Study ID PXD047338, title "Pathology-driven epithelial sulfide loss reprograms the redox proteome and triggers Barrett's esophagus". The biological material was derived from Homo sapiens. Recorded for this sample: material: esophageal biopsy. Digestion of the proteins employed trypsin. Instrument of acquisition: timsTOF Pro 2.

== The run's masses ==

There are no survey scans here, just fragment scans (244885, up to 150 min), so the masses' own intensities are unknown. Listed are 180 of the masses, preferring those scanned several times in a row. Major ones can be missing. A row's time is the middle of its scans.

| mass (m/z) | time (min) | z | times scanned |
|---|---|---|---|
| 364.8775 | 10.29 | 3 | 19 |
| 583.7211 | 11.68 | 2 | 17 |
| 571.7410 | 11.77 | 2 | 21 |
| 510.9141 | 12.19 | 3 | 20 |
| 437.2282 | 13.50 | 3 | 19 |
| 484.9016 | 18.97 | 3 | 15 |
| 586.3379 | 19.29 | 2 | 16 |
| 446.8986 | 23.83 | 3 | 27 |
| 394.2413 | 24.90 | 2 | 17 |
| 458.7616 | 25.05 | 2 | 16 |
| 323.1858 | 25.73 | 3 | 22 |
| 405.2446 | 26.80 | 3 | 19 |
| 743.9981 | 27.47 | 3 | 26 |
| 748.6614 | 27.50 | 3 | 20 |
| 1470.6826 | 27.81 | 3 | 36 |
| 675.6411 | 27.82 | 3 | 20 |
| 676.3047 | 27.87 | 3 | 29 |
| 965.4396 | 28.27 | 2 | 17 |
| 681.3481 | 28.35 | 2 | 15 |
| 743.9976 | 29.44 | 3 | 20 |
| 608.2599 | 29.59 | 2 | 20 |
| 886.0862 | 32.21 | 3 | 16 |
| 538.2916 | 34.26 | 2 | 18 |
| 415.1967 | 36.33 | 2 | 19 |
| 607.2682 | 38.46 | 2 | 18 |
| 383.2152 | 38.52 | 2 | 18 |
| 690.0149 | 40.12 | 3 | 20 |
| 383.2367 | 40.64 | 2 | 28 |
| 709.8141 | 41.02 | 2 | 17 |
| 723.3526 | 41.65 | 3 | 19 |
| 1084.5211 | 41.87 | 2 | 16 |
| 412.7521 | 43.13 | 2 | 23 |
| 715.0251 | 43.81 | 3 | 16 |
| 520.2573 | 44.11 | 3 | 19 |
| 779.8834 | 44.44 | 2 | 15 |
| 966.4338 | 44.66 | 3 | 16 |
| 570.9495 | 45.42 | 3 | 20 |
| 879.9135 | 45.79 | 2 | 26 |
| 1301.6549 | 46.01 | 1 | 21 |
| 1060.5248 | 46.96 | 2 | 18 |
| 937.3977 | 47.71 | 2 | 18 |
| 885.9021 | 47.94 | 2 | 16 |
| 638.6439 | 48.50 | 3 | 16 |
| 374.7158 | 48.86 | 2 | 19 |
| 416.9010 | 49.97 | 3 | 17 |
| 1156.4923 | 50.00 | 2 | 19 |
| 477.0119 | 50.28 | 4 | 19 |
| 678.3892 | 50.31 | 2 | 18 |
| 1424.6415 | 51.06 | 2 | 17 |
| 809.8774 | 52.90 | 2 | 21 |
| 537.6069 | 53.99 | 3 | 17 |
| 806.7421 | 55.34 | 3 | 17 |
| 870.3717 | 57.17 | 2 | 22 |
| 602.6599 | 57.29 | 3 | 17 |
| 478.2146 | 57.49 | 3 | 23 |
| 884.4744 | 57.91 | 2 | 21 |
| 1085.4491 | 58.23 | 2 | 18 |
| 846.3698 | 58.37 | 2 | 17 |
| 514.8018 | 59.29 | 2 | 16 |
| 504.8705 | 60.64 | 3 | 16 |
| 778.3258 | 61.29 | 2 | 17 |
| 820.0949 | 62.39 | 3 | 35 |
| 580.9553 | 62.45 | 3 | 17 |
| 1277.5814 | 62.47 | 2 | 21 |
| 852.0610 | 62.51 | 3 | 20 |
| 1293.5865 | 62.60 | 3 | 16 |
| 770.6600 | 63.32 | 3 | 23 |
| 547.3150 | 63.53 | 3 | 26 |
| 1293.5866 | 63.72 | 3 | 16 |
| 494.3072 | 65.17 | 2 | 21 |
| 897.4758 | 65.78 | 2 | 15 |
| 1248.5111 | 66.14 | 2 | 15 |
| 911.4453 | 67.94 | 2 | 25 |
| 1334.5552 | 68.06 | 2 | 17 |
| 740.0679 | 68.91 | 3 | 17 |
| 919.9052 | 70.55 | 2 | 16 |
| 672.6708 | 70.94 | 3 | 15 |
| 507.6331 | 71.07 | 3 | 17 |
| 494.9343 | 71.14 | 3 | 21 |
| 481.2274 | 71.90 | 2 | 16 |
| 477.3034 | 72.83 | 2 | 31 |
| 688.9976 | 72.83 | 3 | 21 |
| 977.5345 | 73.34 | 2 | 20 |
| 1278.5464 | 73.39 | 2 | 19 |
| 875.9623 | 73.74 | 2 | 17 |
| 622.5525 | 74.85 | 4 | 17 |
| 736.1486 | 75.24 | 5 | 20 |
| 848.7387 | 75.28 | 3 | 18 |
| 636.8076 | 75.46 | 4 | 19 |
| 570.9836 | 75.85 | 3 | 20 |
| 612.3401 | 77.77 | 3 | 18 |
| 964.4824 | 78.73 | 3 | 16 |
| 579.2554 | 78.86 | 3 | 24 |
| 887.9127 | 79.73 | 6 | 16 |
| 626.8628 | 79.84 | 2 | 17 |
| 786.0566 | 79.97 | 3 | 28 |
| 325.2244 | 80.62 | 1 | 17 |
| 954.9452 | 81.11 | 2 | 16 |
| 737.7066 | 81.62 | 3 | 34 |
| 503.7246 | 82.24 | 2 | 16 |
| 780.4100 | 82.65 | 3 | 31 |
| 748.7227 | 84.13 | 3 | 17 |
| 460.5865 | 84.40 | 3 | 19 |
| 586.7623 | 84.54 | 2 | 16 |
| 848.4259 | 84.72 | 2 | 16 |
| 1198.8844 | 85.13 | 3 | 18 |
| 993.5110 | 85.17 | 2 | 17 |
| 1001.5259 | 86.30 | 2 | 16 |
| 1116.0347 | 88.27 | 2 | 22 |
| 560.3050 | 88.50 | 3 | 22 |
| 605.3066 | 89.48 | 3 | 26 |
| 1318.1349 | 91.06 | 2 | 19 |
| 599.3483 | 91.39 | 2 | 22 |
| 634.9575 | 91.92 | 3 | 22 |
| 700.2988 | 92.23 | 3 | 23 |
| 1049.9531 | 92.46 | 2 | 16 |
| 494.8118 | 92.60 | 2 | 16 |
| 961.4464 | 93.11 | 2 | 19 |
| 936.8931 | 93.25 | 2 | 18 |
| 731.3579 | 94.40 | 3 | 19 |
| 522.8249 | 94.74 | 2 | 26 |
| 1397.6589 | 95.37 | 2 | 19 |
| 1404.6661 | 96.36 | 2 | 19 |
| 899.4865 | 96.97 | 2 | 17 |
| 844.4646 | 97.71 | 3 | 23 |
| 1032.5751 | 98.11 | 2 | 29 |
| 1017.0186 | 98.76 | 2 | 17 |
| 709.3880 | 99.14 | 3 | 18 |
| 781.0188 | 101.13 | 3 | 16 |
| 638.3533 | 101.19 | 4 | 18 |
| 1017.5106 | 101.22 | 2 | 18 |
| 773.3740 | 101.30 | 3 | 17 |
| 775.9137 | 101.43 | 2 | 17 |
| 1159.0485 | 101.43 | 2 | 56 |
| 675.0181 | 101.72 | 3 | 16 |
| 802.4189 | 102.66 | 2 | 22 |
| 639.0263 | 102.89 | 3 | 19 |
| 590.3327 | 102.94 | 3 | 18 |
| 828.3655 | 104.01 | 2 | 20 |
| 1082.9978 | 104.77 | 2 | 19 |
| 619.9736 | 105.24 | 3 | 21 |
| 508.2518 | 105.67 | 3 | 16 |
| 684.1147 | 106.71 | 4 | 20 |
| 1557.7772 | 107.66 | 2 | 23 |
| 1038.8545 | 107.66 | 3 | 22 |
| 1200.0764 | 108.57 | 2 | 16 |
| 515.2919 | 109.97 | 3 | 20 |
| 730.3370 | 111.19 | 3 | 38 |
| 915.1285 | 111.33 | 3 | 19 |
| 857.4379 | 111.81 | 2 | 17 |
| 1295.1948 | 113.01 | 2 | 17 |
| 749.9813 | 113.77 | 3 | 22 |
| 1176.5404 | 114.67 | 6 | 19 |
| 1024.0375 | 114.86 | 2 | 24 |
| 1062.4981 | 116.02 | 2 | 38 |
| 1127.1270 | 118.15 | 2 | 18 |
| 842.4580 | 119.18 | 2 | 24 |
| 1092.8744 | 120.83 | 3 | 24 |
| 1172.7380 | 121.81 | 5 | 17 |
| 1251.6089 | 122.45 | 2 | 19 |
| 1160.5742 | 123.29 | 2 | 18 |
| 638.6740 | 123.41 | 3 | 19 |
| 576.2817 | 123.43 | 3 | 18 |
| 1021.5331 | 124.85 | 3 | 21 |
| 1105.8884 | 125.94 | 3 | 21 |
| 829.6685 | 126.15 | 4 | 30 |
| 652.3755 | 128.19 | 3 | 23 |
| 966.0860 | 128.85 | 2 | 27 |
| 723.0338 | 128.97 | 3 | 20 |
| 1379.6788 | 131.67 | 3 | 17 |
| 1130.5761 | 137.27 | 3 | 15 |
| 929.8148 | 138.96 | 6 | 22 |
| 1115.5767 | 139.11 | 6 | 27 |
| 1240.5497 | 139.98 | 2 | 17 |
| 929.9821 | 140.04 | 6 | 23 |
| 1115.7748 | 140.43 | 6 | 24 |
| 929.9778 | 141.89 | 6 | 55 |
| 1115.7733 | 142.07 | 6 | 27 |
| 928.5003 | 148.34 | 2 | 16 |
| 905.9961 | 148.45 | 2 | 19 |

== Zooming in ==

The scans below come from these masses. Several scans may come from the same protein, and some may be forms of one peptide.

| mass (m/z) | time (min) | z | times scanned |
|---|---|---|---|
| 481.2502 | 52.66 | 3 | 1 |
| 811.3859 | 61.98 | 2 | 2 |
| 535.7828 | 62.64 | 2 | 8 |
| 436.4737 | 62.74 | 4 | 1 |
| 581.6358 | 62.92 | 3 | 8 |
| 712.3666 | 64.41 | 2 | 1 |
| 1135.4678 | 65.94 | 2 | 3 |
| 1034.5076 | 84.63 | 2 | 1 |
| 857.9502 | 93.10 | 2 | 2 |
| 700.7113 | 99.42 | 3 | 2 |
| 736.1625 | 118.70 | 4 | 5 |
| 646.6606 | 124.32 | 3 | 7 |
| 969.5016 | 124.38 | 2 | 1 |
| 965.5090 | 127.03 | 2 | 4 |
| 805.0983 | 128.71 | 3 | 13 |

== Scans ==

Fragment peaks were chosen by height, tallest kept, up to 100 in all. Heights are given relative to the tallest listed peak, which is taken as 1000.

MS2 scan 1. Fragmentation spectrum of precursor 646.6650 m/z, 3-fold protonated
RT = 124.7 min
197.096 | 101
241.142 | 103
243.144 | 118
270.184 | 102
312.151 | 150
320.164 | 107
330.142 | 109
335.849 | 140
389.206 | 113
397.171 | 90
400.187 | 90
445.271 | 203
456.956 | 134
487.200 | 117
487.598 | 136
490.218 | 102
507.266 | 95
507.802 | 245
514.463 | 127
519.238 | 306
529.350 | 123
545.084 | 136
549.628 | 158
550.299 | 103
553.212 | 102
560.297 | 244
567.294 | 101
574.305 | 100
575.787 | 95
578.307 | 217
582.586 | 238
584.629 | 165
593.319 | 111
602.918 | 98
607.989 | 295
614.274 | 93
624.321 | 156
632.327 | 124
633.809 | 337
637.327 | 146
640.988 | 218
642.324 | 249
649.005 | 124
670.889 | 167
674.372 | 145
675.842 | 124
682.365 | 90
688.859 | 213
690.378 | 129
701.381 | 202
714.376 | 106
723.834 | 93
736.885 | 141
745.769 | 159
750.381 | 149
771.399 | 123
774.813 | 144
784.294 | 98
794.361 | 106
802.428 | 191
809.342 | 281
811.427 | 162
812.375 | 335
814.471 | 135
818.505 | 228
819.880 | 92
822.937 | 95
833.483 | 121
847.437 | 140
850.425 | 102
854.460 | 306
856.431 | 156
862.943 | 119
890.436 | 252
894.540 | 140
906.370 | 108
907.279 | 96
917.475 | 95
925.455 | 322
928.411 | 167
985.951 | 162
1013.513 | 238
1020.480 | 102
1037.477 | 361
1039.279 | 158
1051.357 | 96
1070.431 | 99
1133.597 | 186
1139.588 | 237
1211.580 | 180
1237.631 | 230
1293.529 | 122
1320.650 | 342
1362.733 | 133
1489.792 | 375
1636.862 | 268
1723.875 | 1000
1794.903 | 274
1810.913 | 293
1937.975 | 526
Matched peaks: -
Candidate sequences: unidentified

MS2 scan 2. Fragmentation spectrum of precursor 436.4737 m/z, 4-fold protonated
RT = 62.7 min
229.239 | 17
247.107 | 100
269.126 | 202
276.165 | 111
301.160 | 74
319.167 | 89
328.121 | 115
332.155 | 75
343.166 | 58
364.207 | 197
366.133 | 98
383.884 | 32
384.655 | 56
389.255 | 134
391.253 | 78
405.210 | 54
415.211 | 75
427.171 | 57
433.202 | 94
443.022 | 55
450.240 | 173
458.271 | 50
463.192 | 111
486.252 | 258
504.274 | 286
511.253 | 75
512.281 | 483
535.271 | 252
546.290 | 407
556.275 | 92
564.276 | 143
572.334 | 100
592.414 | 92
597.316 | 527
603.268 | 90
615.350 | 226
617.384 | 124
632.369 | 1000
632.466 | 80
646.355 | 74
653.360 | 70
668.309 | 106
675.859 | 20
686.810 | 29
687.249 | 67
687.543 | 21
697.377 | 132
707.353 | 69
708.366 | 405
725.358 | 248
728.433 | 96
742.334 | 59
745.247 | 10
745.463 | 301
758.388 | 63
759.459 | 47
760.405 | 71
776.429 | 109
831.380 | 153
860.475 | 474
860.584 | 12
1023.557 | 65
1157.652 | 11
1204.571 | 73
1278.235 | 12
Matched peaks: y3 = 389.255, y4 = 504.274, y5 = 632.369, y6 = 745.463, y7 = 860.475, y8 = 1023.557, y8 2+ = 512.281, b9 2+ = 556.275, y5-NH3 = 615.350, y6-NH3 = 728.433, y12-H2O 2+ = 725.358, internal SYD = 366.133
Candidate sequences:
* FKVEESYDLKDTLR [90%]
From: Serpin B3 (SERPINB3, P29508)

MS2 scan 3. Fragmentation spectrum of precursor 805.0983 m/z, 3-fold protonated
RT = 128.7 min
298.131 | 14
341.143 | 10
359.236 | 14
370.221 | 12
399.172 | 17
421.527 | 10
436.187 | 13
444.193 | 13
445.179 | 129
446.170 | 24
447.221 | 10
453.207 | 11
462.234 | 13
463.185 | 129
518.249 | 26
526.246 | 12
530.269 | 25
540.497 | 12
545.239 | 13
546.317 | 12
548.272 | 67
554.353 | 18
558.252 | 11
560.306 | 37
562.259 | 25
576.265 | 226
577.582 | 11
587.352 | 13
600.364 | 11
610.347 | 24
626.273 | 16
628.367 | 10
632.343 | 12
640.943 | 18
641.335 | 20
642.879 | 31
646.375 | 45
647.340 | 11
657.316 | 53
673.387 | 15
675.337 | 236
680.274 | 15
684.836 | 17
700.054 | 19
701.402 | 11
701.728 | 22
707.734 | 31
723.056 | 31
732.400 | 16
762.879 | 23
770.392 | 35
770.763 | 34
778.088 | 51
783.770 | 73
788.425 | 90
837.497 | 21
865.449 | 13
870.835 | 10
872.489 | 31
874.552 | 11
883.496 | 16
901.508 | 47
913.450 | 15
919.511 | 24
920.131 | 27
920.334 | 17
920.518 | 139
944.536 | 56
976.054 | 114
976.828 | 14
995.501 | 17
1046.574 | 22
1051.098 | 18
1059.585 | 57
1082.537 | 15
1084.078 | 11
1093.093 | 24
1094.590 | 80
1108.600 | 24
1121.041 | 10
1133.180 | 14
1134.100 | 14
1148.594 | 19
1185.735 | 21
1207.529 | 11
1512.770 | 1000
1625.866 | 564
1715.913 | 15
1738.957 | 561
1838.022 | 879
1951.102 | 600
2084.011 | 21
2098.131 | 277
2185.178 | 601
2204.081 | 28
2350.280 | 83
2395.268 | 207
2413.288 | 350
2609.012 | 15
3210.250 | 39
Matched peaks: y5 = 646.375, y8 = 944.536, y13 = 1512.770, y14 = 1625.866, y15 = 1738.957, y16 = 1838.022, y16 2+ = 919.511, y17 = 1951.102, y17 2+ = 976.054, y18 = 2098.131, y18 3+ = 700.054, y19 = 2185.178, y19 2+ = 1093.093, b4 = 463.185, b5 = 576.265, b6 = 675.337, b7 = 788.425, b8 = 901.508, b20 2+ = 1134.100, y5-H2O = 628.367, y19-H2O 2+ = 1084.078, b4-H2O = 445.179, b5-H2O = 558.252, b6-H2O = 657.316, b8-H2O = 883.496, b10-H2O = 1094.590, a5 = 548.272, a6 = 647.340, prec-CH4SO 3+ = 783.770, prec = 2413.288, internal PNE = 341.143, internal PNEIDG = 626.273
Candidate sequences:
* DLSM[Oxidation]IVLLPNEIDGLQKLEEK [99%]
From: Serpin B3 (SERPINB3, P29508) (or a close relative)

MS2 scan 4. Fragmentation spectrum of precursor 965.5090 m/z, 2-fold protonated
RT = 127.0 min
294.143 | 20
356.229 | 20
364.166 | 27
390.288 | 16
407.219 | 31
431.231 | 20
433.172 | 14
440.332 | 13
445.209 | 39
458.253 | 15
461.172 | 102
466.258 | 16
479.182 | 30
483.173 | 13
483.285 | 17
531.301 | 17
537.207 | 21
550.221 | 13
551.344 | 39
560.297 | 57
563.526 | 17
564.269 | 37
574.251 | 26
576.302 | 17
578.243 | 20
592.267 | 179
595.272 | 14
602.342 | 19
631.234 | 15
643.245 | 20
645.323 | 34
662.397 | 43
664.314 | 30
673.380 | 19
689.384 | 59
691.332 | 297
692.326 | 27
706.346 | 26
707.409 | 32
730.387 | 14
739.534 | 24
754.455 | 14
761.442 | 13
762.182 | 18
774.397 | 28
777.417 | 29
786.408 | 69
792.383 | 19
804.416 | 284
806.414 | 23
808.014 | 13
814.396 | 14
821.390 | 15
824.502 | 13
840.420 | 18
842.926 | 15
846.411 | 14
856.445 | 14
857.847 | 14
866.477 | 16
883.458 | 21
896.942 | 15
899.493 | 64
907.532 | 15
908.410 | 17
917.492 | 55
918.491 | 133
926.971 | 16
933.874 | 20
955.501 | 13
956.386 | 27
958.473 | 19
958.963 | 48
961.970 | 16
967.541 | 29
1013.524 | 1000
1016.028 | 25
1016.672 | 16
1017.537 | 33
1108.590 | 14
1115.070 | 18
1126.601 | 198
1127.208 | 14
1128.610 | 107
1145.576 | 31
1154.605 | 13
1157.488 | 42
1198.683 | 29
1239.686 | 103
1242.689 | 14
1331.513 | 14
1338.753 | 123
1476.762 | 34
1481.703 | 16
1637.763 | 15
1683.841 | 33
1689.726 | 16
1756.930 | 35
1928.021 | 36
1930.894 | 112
Matched peaks: y5 = 560.297, y6 = 673.380, y9 = 1013.524, y10 = 1126.601, y11 = 1239.686, y12 = 1338.753, b4 = 479.182, b5 = 592.267, b6 = 691.332, b7 = 804.416, b8 = 917.492, b10 = 1128.610, y10-H2O = 1108.590, b4-H2O = 461.172, b5-H2O = 574.251, b7-H2O = 786.408, b8-H2O = 899.493, a5 = 564.269
Candidate sequences:
* DLSM[Dioxidation]IVLLPNEIDGLQK [85%]
From: Serpin B3 (SERPINB3, P29508) (or a close relative)

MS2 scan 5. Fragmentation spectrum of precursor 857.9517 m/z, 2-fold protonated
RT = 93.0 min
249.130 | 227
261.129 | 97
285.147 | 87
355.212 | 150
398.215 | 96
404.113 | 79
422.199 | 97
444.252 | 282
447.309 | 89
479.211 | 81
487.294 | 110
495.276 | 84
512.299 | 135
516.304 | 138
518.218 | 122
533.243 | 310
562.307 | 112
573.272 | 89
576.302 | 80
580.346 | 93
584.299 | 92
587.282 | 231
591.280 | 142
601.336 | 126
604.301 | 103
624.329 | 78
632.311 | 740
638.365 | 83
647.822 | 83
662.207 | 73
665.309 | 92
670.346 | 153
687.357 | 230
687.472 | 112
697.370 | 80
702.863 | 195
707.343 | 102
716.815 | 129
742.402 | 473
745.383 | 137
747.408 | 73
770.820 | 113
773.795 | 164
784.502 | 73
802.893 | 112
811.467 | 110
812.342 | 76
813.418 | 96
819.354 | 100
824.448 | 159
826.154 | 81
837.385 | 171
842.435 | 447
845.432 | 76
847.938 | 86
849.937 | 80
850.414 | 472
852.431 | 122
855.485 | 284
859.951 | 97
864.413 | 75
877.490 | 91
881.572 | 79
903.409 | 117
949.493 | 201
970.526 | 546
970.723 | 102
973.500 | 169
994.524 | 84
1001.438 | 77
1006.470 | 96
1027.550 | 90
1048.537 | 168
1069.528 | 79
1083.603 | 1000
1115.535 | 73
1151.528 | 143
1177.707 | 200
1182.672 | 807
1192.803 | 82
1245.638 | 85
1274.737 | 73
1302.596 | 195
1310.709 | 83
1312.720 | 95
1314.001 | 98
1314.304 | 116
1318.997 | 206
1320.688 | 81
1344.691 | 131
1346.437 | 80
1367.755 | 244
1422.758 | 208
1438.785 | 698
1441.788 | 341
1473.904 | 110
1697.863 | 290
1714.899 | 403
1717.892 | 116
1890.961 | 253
Matched peaks: y4 = 444.252, y7 = 742.402, y8 = 855.485, y9 = 970.526, y10 = 1083.603, y11 = 1182.672, y12 = 1310.709, y13 = 1367.755, y14 = 1438.785, b5 = 533.243, b6 = 632.311, b7 = 745.383, b9 = 973.500, b10-H2O = 1069.528, a2 = 249.130, prec = 1714.899
Candidate sequences:
* M[Dioxidation]IAGQVLDINLAAEPK [85%]
From: Heterogeneous nuclear ribonucleoproteins C1/C2 (HNRNPC, P07910)

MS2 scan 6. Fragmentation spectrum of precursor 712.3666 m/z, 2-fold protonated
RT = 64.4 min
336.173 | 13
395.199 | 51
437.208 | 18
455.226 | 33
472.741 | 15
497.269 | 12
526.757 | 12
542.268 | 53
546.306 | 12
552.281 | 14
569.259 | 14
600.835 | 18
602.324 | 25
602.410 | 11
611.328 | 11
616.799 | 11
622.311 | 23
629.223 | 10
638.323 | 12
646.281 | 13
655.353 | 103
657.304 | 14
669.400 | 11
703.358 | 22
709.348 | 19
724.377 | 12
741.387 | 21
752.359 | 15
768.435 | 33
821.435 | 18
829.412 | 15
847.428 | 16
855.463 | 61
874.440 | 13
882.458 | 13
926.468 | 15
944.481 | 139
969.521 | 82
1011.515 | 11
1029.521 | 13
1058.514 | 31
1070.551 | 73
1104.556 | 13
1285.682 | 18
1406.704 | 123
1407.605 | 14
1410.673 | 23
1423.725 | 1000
Matched peaks: y3 = 395.199, y4 = 542.268, y5 = 655.353, y6 = 768.435, y7 = 855.463, y8 = 969.521, y9 = 1070.551, b4 = 455.226, b5 = 569.259, b8 = 882.458, b9 = 1029.521, y5-NH3 = 638.323, b4-H2O = 437.208, b7-NH3 = 752.359, b9-H2O = 1011.515, b11-NH3 2+ = 616.799, prec-H2O 2+ = 703.358, prec = 1423.725
Candidate sequences:
* [Gln->pyro-Glu]-QNKTNSILFYGR [99%]
From: Serpin B3 (SERPINB3, P29508) (or a close relative)

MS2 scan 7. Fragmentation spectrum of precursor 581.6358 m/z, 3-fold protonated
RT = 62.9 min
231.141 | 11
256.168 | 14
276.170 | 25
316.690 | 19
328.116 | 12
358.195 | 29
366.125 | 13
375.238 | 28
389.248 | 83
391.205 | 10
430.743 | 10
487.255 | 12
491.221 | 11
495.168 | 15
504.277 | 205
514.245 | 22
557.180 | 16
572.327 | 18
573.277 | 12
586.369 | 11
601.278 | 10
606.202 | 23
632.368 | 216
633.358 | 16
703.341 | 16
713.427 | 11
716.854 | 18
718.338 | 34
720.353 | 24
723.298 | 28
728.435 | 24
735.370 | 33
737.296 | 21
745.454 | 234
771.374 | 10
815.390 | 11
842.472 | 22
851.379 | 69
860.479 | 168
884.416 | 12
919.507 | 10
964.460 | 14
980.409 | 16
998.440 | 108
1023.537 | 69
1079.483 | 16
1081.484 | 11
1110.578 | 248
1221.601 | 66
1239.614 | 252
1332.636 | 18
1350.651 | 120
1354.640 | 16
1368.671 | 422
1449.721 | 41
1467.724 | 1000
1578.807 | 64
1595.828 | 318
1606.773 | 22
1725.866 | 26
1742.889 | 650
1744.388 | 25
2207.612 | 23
Same neutral mass as scan 2, at another charge and at about the same time. The peaks in common include scan 2's y3, y5, y6, y7 and y8.
Matched peaks: y3 = 389.248, y5 = 632.368, y5 2+ = 316.690, y6 = 745.454, y7 = 860.479, y7 2+ = 430.743, y8 = 1023.537, y9 = 1110.578, y11 = 1368.671, y12 = 1467.724, y13 = 1595.828, b2 = 276.170, b3 = 375.238, b4 = 504.277, b6 = 720.353, b8 = 998.440, b10 = 1239.614, b11 = 1354.640, y6-NH3 = 728.435, y7-H2O = 842.472, y11-H2O = 1350.651, y12-H2O = 1449.721, y13-NH3 = 1578.807, b4-NH3 = 487.255, b8-NH3 2+ = 491.221, b10-H2O = 1221.601, prec = 1742.889, internal SYD = 366.125, internal ESYD = 495.168
Candidate sequences:
* FKVEESYDLKDTLR [99%]
From: Serpin B3 (SERPINB3, P29508)

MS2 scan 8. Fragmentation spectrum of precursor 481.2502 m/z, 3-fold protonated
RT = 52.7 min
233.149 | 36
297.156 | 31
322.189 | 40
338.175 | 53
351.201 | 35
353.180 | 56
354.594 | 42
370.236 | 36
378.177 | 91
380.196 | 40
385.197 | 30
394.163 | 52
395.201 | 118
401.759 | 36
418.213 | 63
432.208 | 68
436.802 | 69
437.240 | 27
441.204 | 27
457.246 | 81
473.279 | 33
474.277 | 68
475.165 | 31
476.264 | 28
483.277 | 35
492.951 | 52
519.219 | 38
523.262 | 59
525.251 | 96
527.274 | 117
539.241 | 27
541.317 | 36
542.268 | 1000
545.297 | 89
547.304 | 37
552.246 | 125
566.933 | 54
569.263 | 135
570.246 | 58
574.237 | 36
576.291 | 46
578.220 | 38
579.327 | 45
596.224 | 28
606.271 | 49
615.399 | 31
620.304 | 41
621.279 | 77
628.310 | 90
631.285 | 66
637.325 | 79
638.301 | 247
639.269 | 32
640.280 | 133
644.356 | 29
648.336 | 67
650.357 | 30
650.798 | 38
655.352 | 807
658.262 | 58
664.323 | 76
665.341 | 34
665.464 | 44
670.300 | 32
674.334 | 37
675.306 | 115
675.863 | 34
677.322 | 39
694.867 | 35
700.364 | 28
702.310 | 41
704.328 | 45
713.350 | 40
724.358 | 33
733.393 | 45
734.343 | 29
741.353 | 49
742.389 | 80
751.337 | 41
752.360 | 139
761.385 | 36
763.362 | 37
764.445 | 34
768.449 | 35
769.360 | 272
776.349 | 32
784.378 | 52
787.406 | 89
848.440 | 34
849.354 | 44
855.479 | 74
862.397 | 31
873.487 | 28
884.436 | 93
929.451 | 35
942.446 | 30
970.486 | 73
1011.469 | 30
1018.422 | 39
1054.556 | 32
Relative to scan 6, the neutral mass is about 18.01 Da heavier. Shared peaks include scan 6's y3, y4, y5, y6 and y7.
Matched peaks: y3 = 395.201, y4 = 542.268, y5 = 655.352, y6 = 768.449, y7 = 855.479, y8 = 970.486, b7 = 787.406, y3-NH3 = 378.177, y4-NH3 = 525.251, y9-H2O 2+ = 527.274, y11-H2O 2+ = 648.336, b5-H2O = 569.263, b5-NH3 = 570.246, b7-H2O 2+ = 385.197, internal KTN[Deamidated]S = 432.208
Candidate sequences:
* QNKTN[Deamidated]SILFYGR [75%]
* QN[Deamidated]KTNSILFYGR [10%]
* Q[Deamidated]NKTNSILFYGR [10%]
From: Serpin B3 (SERPINB3, P29508) (or a close relative)

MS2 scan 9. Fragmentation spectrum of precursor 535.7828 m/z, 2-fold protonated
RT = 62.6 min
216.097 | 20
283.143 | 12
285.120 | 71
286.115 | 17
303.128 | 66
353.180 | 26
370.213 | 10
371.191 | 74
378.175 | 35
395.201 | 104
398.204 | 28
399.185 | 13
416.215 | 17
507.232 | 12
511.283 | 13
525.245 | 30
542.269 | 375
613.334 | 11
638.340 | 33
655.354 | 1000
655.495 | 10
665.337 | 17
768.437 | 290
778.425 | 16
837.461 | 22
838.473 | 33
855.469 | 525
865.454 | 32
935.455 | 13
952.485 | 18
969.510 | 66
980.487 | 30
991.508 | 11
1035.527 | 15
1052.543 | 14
Compared with scan 6, the neutral mass is about 353.17 Da lighter. Recurring here: scan 6's y3, y4, y5, y6, y7 and y8. Shifted by that mass: scan 6's b5 to 216.097 (b2 here).
Matched peaks: y3 = 395.201, y4 = 542.269, y5 = 655.354, y6 = 768.437, y7 = 855.469, y8 = 969.510, b2 = 216.097, b3 = 303.128, b4 = 416.215, y3-NH3 = 378.175, y4-NH3 = 525.245, y7-H2O = 837.461, y8-NH3 = 952.485, b3-H2O = 285.120, b4-H2O = 398.204, b4-NH3 = 399.185, b5-H2O = 511.283
Candidate sequences:
* TNSILFYGR [99%]
From: Serpin B3 (SERPINB3, P29508) (or a close relative)

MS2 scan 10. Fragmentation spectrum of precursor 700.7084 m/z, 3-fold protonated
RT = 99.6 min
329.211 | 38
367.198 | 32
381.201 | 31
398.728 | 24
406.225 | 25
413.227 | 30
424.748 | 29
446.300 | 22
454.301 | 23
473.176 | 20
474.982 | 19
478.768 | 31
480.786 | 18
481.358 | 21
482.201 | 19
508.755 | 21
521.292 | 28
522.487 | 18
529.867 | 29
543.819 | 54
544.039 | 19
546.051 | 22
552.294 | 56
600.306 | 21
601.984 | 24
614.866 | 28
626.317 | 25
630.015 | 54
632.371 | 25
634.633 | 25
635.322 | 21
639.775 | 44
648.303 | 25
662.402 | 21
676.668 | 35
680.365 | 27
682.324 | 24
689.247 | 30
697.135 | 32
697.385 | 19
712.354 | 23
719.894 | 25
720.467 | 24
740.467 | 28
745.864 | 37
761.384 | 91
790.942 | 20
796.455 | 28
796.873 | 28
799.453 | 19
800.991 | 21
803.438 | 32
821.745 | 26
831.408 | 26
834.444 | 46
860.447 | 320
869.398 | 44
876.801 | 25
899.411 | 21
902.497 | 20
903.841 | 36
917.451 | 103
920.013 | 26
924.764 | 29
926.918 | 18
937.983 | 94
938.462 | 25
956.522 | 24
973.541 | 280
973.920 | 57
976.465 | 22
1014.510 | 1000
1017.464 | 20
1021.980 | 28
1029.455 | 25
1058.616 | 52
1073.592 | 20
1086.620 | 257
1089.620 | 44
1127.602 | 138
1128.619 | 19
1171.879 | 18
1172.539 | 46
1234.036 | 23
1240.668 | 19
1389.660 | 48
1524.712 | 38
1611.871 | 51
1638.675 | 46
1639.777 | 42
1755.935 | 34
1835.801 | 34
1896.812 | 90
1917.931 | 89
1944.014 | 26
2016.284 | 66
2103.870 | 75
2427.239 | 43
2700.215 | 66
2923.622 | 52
Matched peaks: y8 = 917.451, y9 = 1014.510, y10 = 1127.602, y11 = 1240.668, b6 = 648.303, b7 = 761.384, b7 2+ = 381.201, b8 = 860.447, b9 = 973.541, b10 = 1086.620, b10 2+ = 543.819, b7-CH4SO = 697.385, b8-CH4SO = 796.455, b9-NH3 = 956.522, b9-NH3 2+ = 478.768
Candidate sequences:
* GKDLSM[Oxidation]IVLLPN[Deamidated]EIDGLQK [60%]
* GKDLSM[Oxidation]IVLLPNEIDGLQ[Deamidated]K [20%]
From: Serpin B3 (SERPINB3, P29508) (or a close relative), if the peptide is right

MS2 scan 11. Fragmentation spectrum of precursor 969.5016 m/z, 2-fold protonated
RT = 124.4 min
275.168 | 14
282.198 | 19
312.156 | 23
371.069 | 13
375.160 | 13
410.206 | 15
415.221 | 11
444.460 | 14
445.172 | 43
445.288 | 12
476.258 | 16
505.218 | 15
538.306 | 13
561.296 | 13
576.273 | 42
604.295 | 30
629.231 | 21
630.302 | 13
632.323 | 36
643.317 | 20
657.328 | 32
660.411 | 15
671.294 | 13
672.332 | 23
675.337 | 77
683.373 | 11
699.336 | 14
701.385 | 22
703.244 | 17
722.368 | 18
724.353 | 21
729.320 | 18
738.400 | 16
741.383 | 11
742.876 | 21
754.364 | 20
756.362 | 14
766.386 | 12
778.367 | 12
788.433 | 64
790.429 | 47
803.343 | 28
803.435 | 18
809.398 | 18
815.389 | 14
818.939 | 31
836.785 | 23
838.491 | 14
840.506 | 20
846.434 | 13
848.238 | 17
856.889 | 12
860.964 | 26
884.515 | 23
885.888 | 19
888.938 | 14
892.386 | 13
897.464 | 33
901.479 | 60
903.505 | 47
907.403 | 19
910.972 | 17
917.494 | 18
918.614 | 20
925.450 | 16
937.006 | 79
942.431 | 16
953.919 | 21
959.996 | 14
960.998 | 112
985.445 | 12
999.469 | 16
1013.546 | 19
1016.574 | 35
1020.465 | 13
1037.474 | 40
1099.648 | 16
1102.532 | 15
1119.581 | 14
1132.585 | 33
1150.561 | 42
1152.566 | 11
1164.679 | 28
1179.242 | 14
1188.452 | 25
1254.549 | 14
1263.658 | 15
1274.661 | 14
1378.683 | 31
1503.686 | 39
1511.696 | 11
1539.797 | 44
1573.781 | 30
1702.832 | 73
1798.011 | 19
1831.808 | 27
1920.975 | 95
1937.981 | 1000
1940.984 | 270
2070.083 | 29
Matched peaks: y2 = 275.168, y9 = 1037.474, y10 = 1150.561, y11 = 1263.658, y11 2+ = 632.323, y13 2+ = 738.400, b5 = 576.273, b6 = 675.337, b7 = 788.433, b12 = 1378.683, y9-NH3 = 1020.465, y15-H2O 2+ = 846.434, b4-H2O = 445.172, b6-H2O = 657.328, prec-NH3 2+ = 960.998, prec = 1937.981
Candidate sequences:
* DLSM[Oxidation]IVLLPNEIDGLQK + an aluminium ion in place of three protons (+23.958 Da) (site open) [40%]
From: Serpin B3 (SERPINB3, P29508) (or a close relative), if the peptide is right

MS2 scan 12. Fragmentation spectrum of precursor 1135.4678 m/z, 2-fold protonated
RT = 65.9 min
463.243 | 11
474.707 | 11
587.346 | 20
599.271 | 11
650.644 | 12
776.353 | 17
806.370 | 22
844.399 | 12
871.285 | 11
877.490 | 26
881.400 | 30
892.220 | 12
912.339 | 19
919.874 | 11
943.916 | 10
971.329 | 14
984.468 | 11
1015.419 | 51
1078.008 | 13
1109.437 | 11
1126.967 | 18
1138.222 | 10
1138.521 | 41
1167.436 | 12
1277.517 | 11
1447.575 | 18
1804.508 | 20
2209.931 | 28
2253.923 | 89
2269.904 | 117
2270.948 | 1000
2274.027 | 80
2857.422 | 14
Matched peaks: -
Candidate sequences: no peptide assigned

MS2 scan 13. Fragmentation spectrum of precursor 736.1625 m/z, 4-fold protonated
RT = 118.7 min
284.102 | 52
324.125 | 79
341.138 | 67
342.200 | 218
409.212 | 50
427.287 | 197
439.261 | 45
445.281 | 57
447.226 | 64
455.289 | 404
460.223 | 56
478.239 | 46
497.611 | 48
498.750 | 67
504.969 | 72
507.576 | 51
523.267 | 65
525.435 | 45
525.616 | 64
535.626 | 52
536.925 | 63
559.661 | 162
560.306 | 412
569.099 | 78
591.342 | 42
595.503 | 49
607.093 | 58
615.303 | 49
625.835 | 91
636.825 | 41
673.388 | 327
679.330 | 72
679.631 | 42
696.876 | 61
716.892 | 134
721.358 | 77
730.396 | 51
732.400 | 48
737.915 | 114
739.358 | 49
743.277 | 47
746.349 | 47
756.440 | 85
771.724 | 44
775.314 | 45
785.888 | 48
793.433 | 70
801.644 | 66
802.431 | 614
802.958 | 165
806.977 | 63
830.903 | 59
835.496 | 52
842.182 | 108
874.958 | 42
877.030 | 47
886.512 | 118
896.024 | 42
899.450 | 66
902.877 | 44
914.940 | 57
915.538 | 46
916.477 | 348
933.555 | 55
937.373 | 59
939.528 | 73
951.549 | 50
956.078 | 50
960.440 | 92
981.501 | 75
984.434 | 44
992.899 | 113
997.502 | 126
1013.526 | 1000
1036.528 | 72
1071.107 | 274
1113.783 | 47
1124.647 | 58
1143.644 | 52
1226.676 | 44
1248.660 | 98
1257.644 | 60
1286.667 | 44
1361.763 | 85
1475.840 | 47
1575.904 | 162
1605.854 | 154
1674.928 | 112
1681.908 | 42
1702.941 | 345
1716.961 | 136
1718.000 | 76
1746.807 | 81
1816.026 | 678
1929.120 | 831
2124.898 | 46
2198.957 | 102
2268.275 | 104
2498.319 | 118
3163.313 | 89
Compared with scan 4, this peptide measures about 1011.62 Da heavier. Shared peaks include scan 4's y5, y6 and y9. Shifted by that mass: scan 4's b6 to 1702.941 (b15 here), b7 to 1816.026 (b16 here), b8 to 1929.120 (b17 here).
Matched peaks: y4 = 445.281, y5 = 560.306, y6 = 673.388, y7 = 802.431, y8 = 916.477, y9 = 1013.526, b3 = 342.200, b4 = 455.289, b10 = 1143.644, b13 3+ = 497.611, b15 = 1702.941, b16 = 1816.026, b17 = 1929.120, y8-NH3 = 899.450, y9-NH3 2+ = 498.750, b14-H2O 2+ = 793.433, internal SM[Oxidation]IV = 447.226
Candidate sequences:
* VLEIPYKGKDLSM[Oxidation]IVLLPNEIDGLQK [90%]
From: Serpin B3 (SERPINB3, P29508) (or a close relative)

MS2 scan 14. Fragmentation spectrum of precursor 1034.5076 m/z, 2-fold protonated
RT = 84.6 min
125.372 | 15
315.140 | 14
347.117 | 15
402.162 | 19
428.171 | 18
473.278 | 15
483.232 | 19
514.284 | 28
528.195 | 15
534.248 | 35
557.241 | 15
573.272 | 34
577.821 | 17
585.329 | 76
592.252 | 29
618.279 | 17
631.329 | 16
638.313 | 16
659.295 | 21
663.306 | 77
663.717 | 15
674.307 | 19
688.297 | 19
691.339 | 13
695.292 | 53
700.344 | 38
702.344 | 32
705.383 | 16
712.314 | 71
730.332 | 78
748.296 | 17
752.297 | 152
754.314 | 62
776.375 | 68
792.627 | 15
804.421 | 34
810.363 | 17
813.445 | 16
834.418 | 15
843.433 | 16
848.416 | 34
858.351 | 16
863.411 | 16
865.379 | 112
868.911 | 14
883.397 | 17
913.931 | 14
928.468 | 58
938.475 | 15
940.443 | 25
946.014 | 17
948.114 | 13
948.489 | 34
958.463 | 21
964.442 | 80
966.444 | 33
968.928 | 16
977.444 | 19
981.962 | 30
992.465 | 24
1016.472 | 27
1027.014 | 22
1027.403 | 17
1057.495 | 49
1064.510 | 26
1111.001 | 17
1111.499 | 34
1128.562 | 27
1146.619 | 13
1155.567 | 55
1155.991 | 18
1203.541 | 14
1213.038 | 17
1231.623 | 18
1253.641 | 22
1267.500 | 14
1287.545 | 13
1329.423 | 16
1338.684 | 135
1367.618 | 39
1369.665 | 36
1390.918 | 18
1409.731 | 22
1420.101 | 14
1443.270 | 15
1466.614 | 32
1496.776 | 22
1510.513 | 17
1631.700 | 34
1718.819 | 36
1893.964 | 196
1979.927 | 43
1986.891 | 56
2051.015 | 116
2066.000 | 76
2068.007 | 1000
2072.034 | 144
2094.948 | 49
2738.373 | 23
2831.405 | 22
Matched peaks: y5 = 585.329, y7 = 813.445, y8 = 928.468, y9 = 1057.495, y10 = 1128.562, y12 = 1338.684, y13 = 1409.731, y14 = 1496.776, y18 = 1893.964, b7 = 659.295, b8 = 730.332, y18-H2O 2+ = 938.475, b8-H2O = 712.314, b9-NH3 = 810.363, prec = 2068.007
Candidate sequences:
* SSPVNSSAPLAEDIDPELAR [90%]
From: Hepatocyte growth factor-regulated tyrosine kinase substrate (HGS, O14964)

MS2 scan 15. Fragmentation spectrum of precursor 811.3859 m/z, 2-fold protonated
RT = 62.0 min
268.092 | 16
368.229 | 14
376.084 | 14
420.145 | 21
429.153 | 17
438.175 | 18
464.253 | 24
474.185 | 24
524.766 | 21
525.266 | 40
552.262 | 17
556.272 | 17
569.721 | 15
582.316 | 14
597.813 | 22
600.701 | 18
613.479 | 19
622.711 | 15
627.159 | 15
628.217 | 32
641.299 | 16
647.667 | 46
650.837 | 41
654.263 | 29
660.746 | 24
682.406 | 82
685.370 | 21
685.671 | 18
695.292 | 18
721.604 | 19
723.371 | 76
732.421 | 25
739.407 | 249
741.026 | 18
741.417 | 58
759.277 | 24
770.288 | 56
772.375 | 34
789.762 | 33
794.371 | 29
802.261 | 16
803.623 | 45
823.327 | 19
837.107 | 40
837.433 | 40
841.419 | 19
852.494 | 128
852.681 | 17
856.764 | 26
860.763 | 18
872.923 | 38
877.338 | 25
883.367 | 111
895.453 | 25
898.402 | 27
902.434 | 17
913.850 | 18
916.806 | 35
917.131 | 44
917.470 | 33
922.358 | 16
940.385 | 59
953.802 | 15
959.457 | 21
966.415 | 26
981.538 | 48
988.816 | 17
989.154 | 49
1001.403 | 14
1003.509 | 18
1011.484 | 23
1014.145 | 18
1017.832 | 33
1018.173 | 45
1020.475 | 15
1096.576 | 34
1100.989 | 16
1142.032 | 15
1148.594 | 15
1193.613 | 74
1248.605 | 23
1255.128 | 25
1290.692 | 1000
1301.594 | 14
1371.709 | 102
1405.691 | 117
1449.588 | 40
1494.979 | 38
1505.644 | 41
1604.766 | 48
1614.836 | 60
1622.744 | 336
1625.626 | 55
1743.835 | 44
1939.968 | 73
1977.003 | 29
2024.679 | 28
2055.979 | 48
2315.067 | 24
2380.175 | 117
Matched peaks: y7 = 739.407, y8 = 852.494, y9 = 981.538, y10 = 1096.576, y11 = 1193.613, y12 = 1290.692, y13 = 1405.691, b7 = 770.288, b8 = 883.367, b9 = 940.385, internal PPDEL = 552.262
Candidate sequences:
* SEDPPDELGPPLAER [99%]
From: GrpE protein homolog 2, mitochondrial (GRPEL2, Q8TAA5)

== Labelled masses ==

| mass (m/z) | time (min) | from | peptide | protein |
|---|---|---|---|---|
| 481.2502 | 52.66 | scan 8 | QNKTN[Deamidated]SILFYGR (site uncertain) | SERPINB3 (or a close relative) |
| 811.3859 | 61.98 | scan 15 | SEDPPDELGPPLAER | GRPEL2 |
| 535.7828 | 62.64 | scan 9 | TNSILFYGR | SERPINB3 (or a close relative) |
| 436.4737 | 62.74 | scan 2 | FKVEESYDLKDTLR | SERPINB3 |
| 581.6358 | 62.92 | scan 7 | FKVEESYDLKDTLR | SERPINB3 |
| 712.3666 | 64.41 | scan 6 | [Gln->pyro-Glu]-QNKTNSILFYGR | SERPINB3 (or a close relative) |
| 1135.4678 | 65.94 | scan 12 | unassigned | - |
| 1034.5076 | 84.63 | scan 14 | SSPVNSSAPLAEDIDPELAR | HGS |
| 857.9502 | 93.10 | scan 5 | M[Dioxidation]IAGQVLDINLAAEPK | HNRNPC |
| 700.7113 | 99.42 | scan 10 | GKDLSM[Oxidation]IVLLPN[Deamidated]EIDGLQK (uncertain) | SERPINB3 (or a close relative), if the peptide is right |
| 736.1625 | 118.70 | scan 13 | VLEIPYKGKDLSM[Oxidation]IVLLPNEIDGLQK | SERPINB3 (or a close relative) |
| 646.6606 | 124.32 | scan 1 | unassigned | - |
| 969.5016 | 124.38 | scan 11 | DLSM[Oxidation]IVLLPNEIDGLQK with an aluminium ion in place of three protons (+23.958 Da); the site is not settled (only a guess) | SERPINB3 (or a close relative), if the peptide is right |
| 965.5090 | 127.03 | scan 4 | DLSM[Dioxidation]IVLLPNEIDGLQK | SERPINB3 (or a close relative) |
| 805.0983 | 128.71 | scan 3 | DLSM[Oxidation]IVLLPNEIDGLQKLEEK | SERPINB3 (or a close relative) |

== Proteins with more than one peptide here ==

- Scans 2, 3, 4, 6, 7, 8, 9 and 13: 6 peptides of Serpin B3 (SERPINB3, P29508). These scans cover residues 231-260, 287-300 and 375-386 of its 390 residues. 5 of the peptides could also come from a close relative. Scans 10 and 11 may belong here too.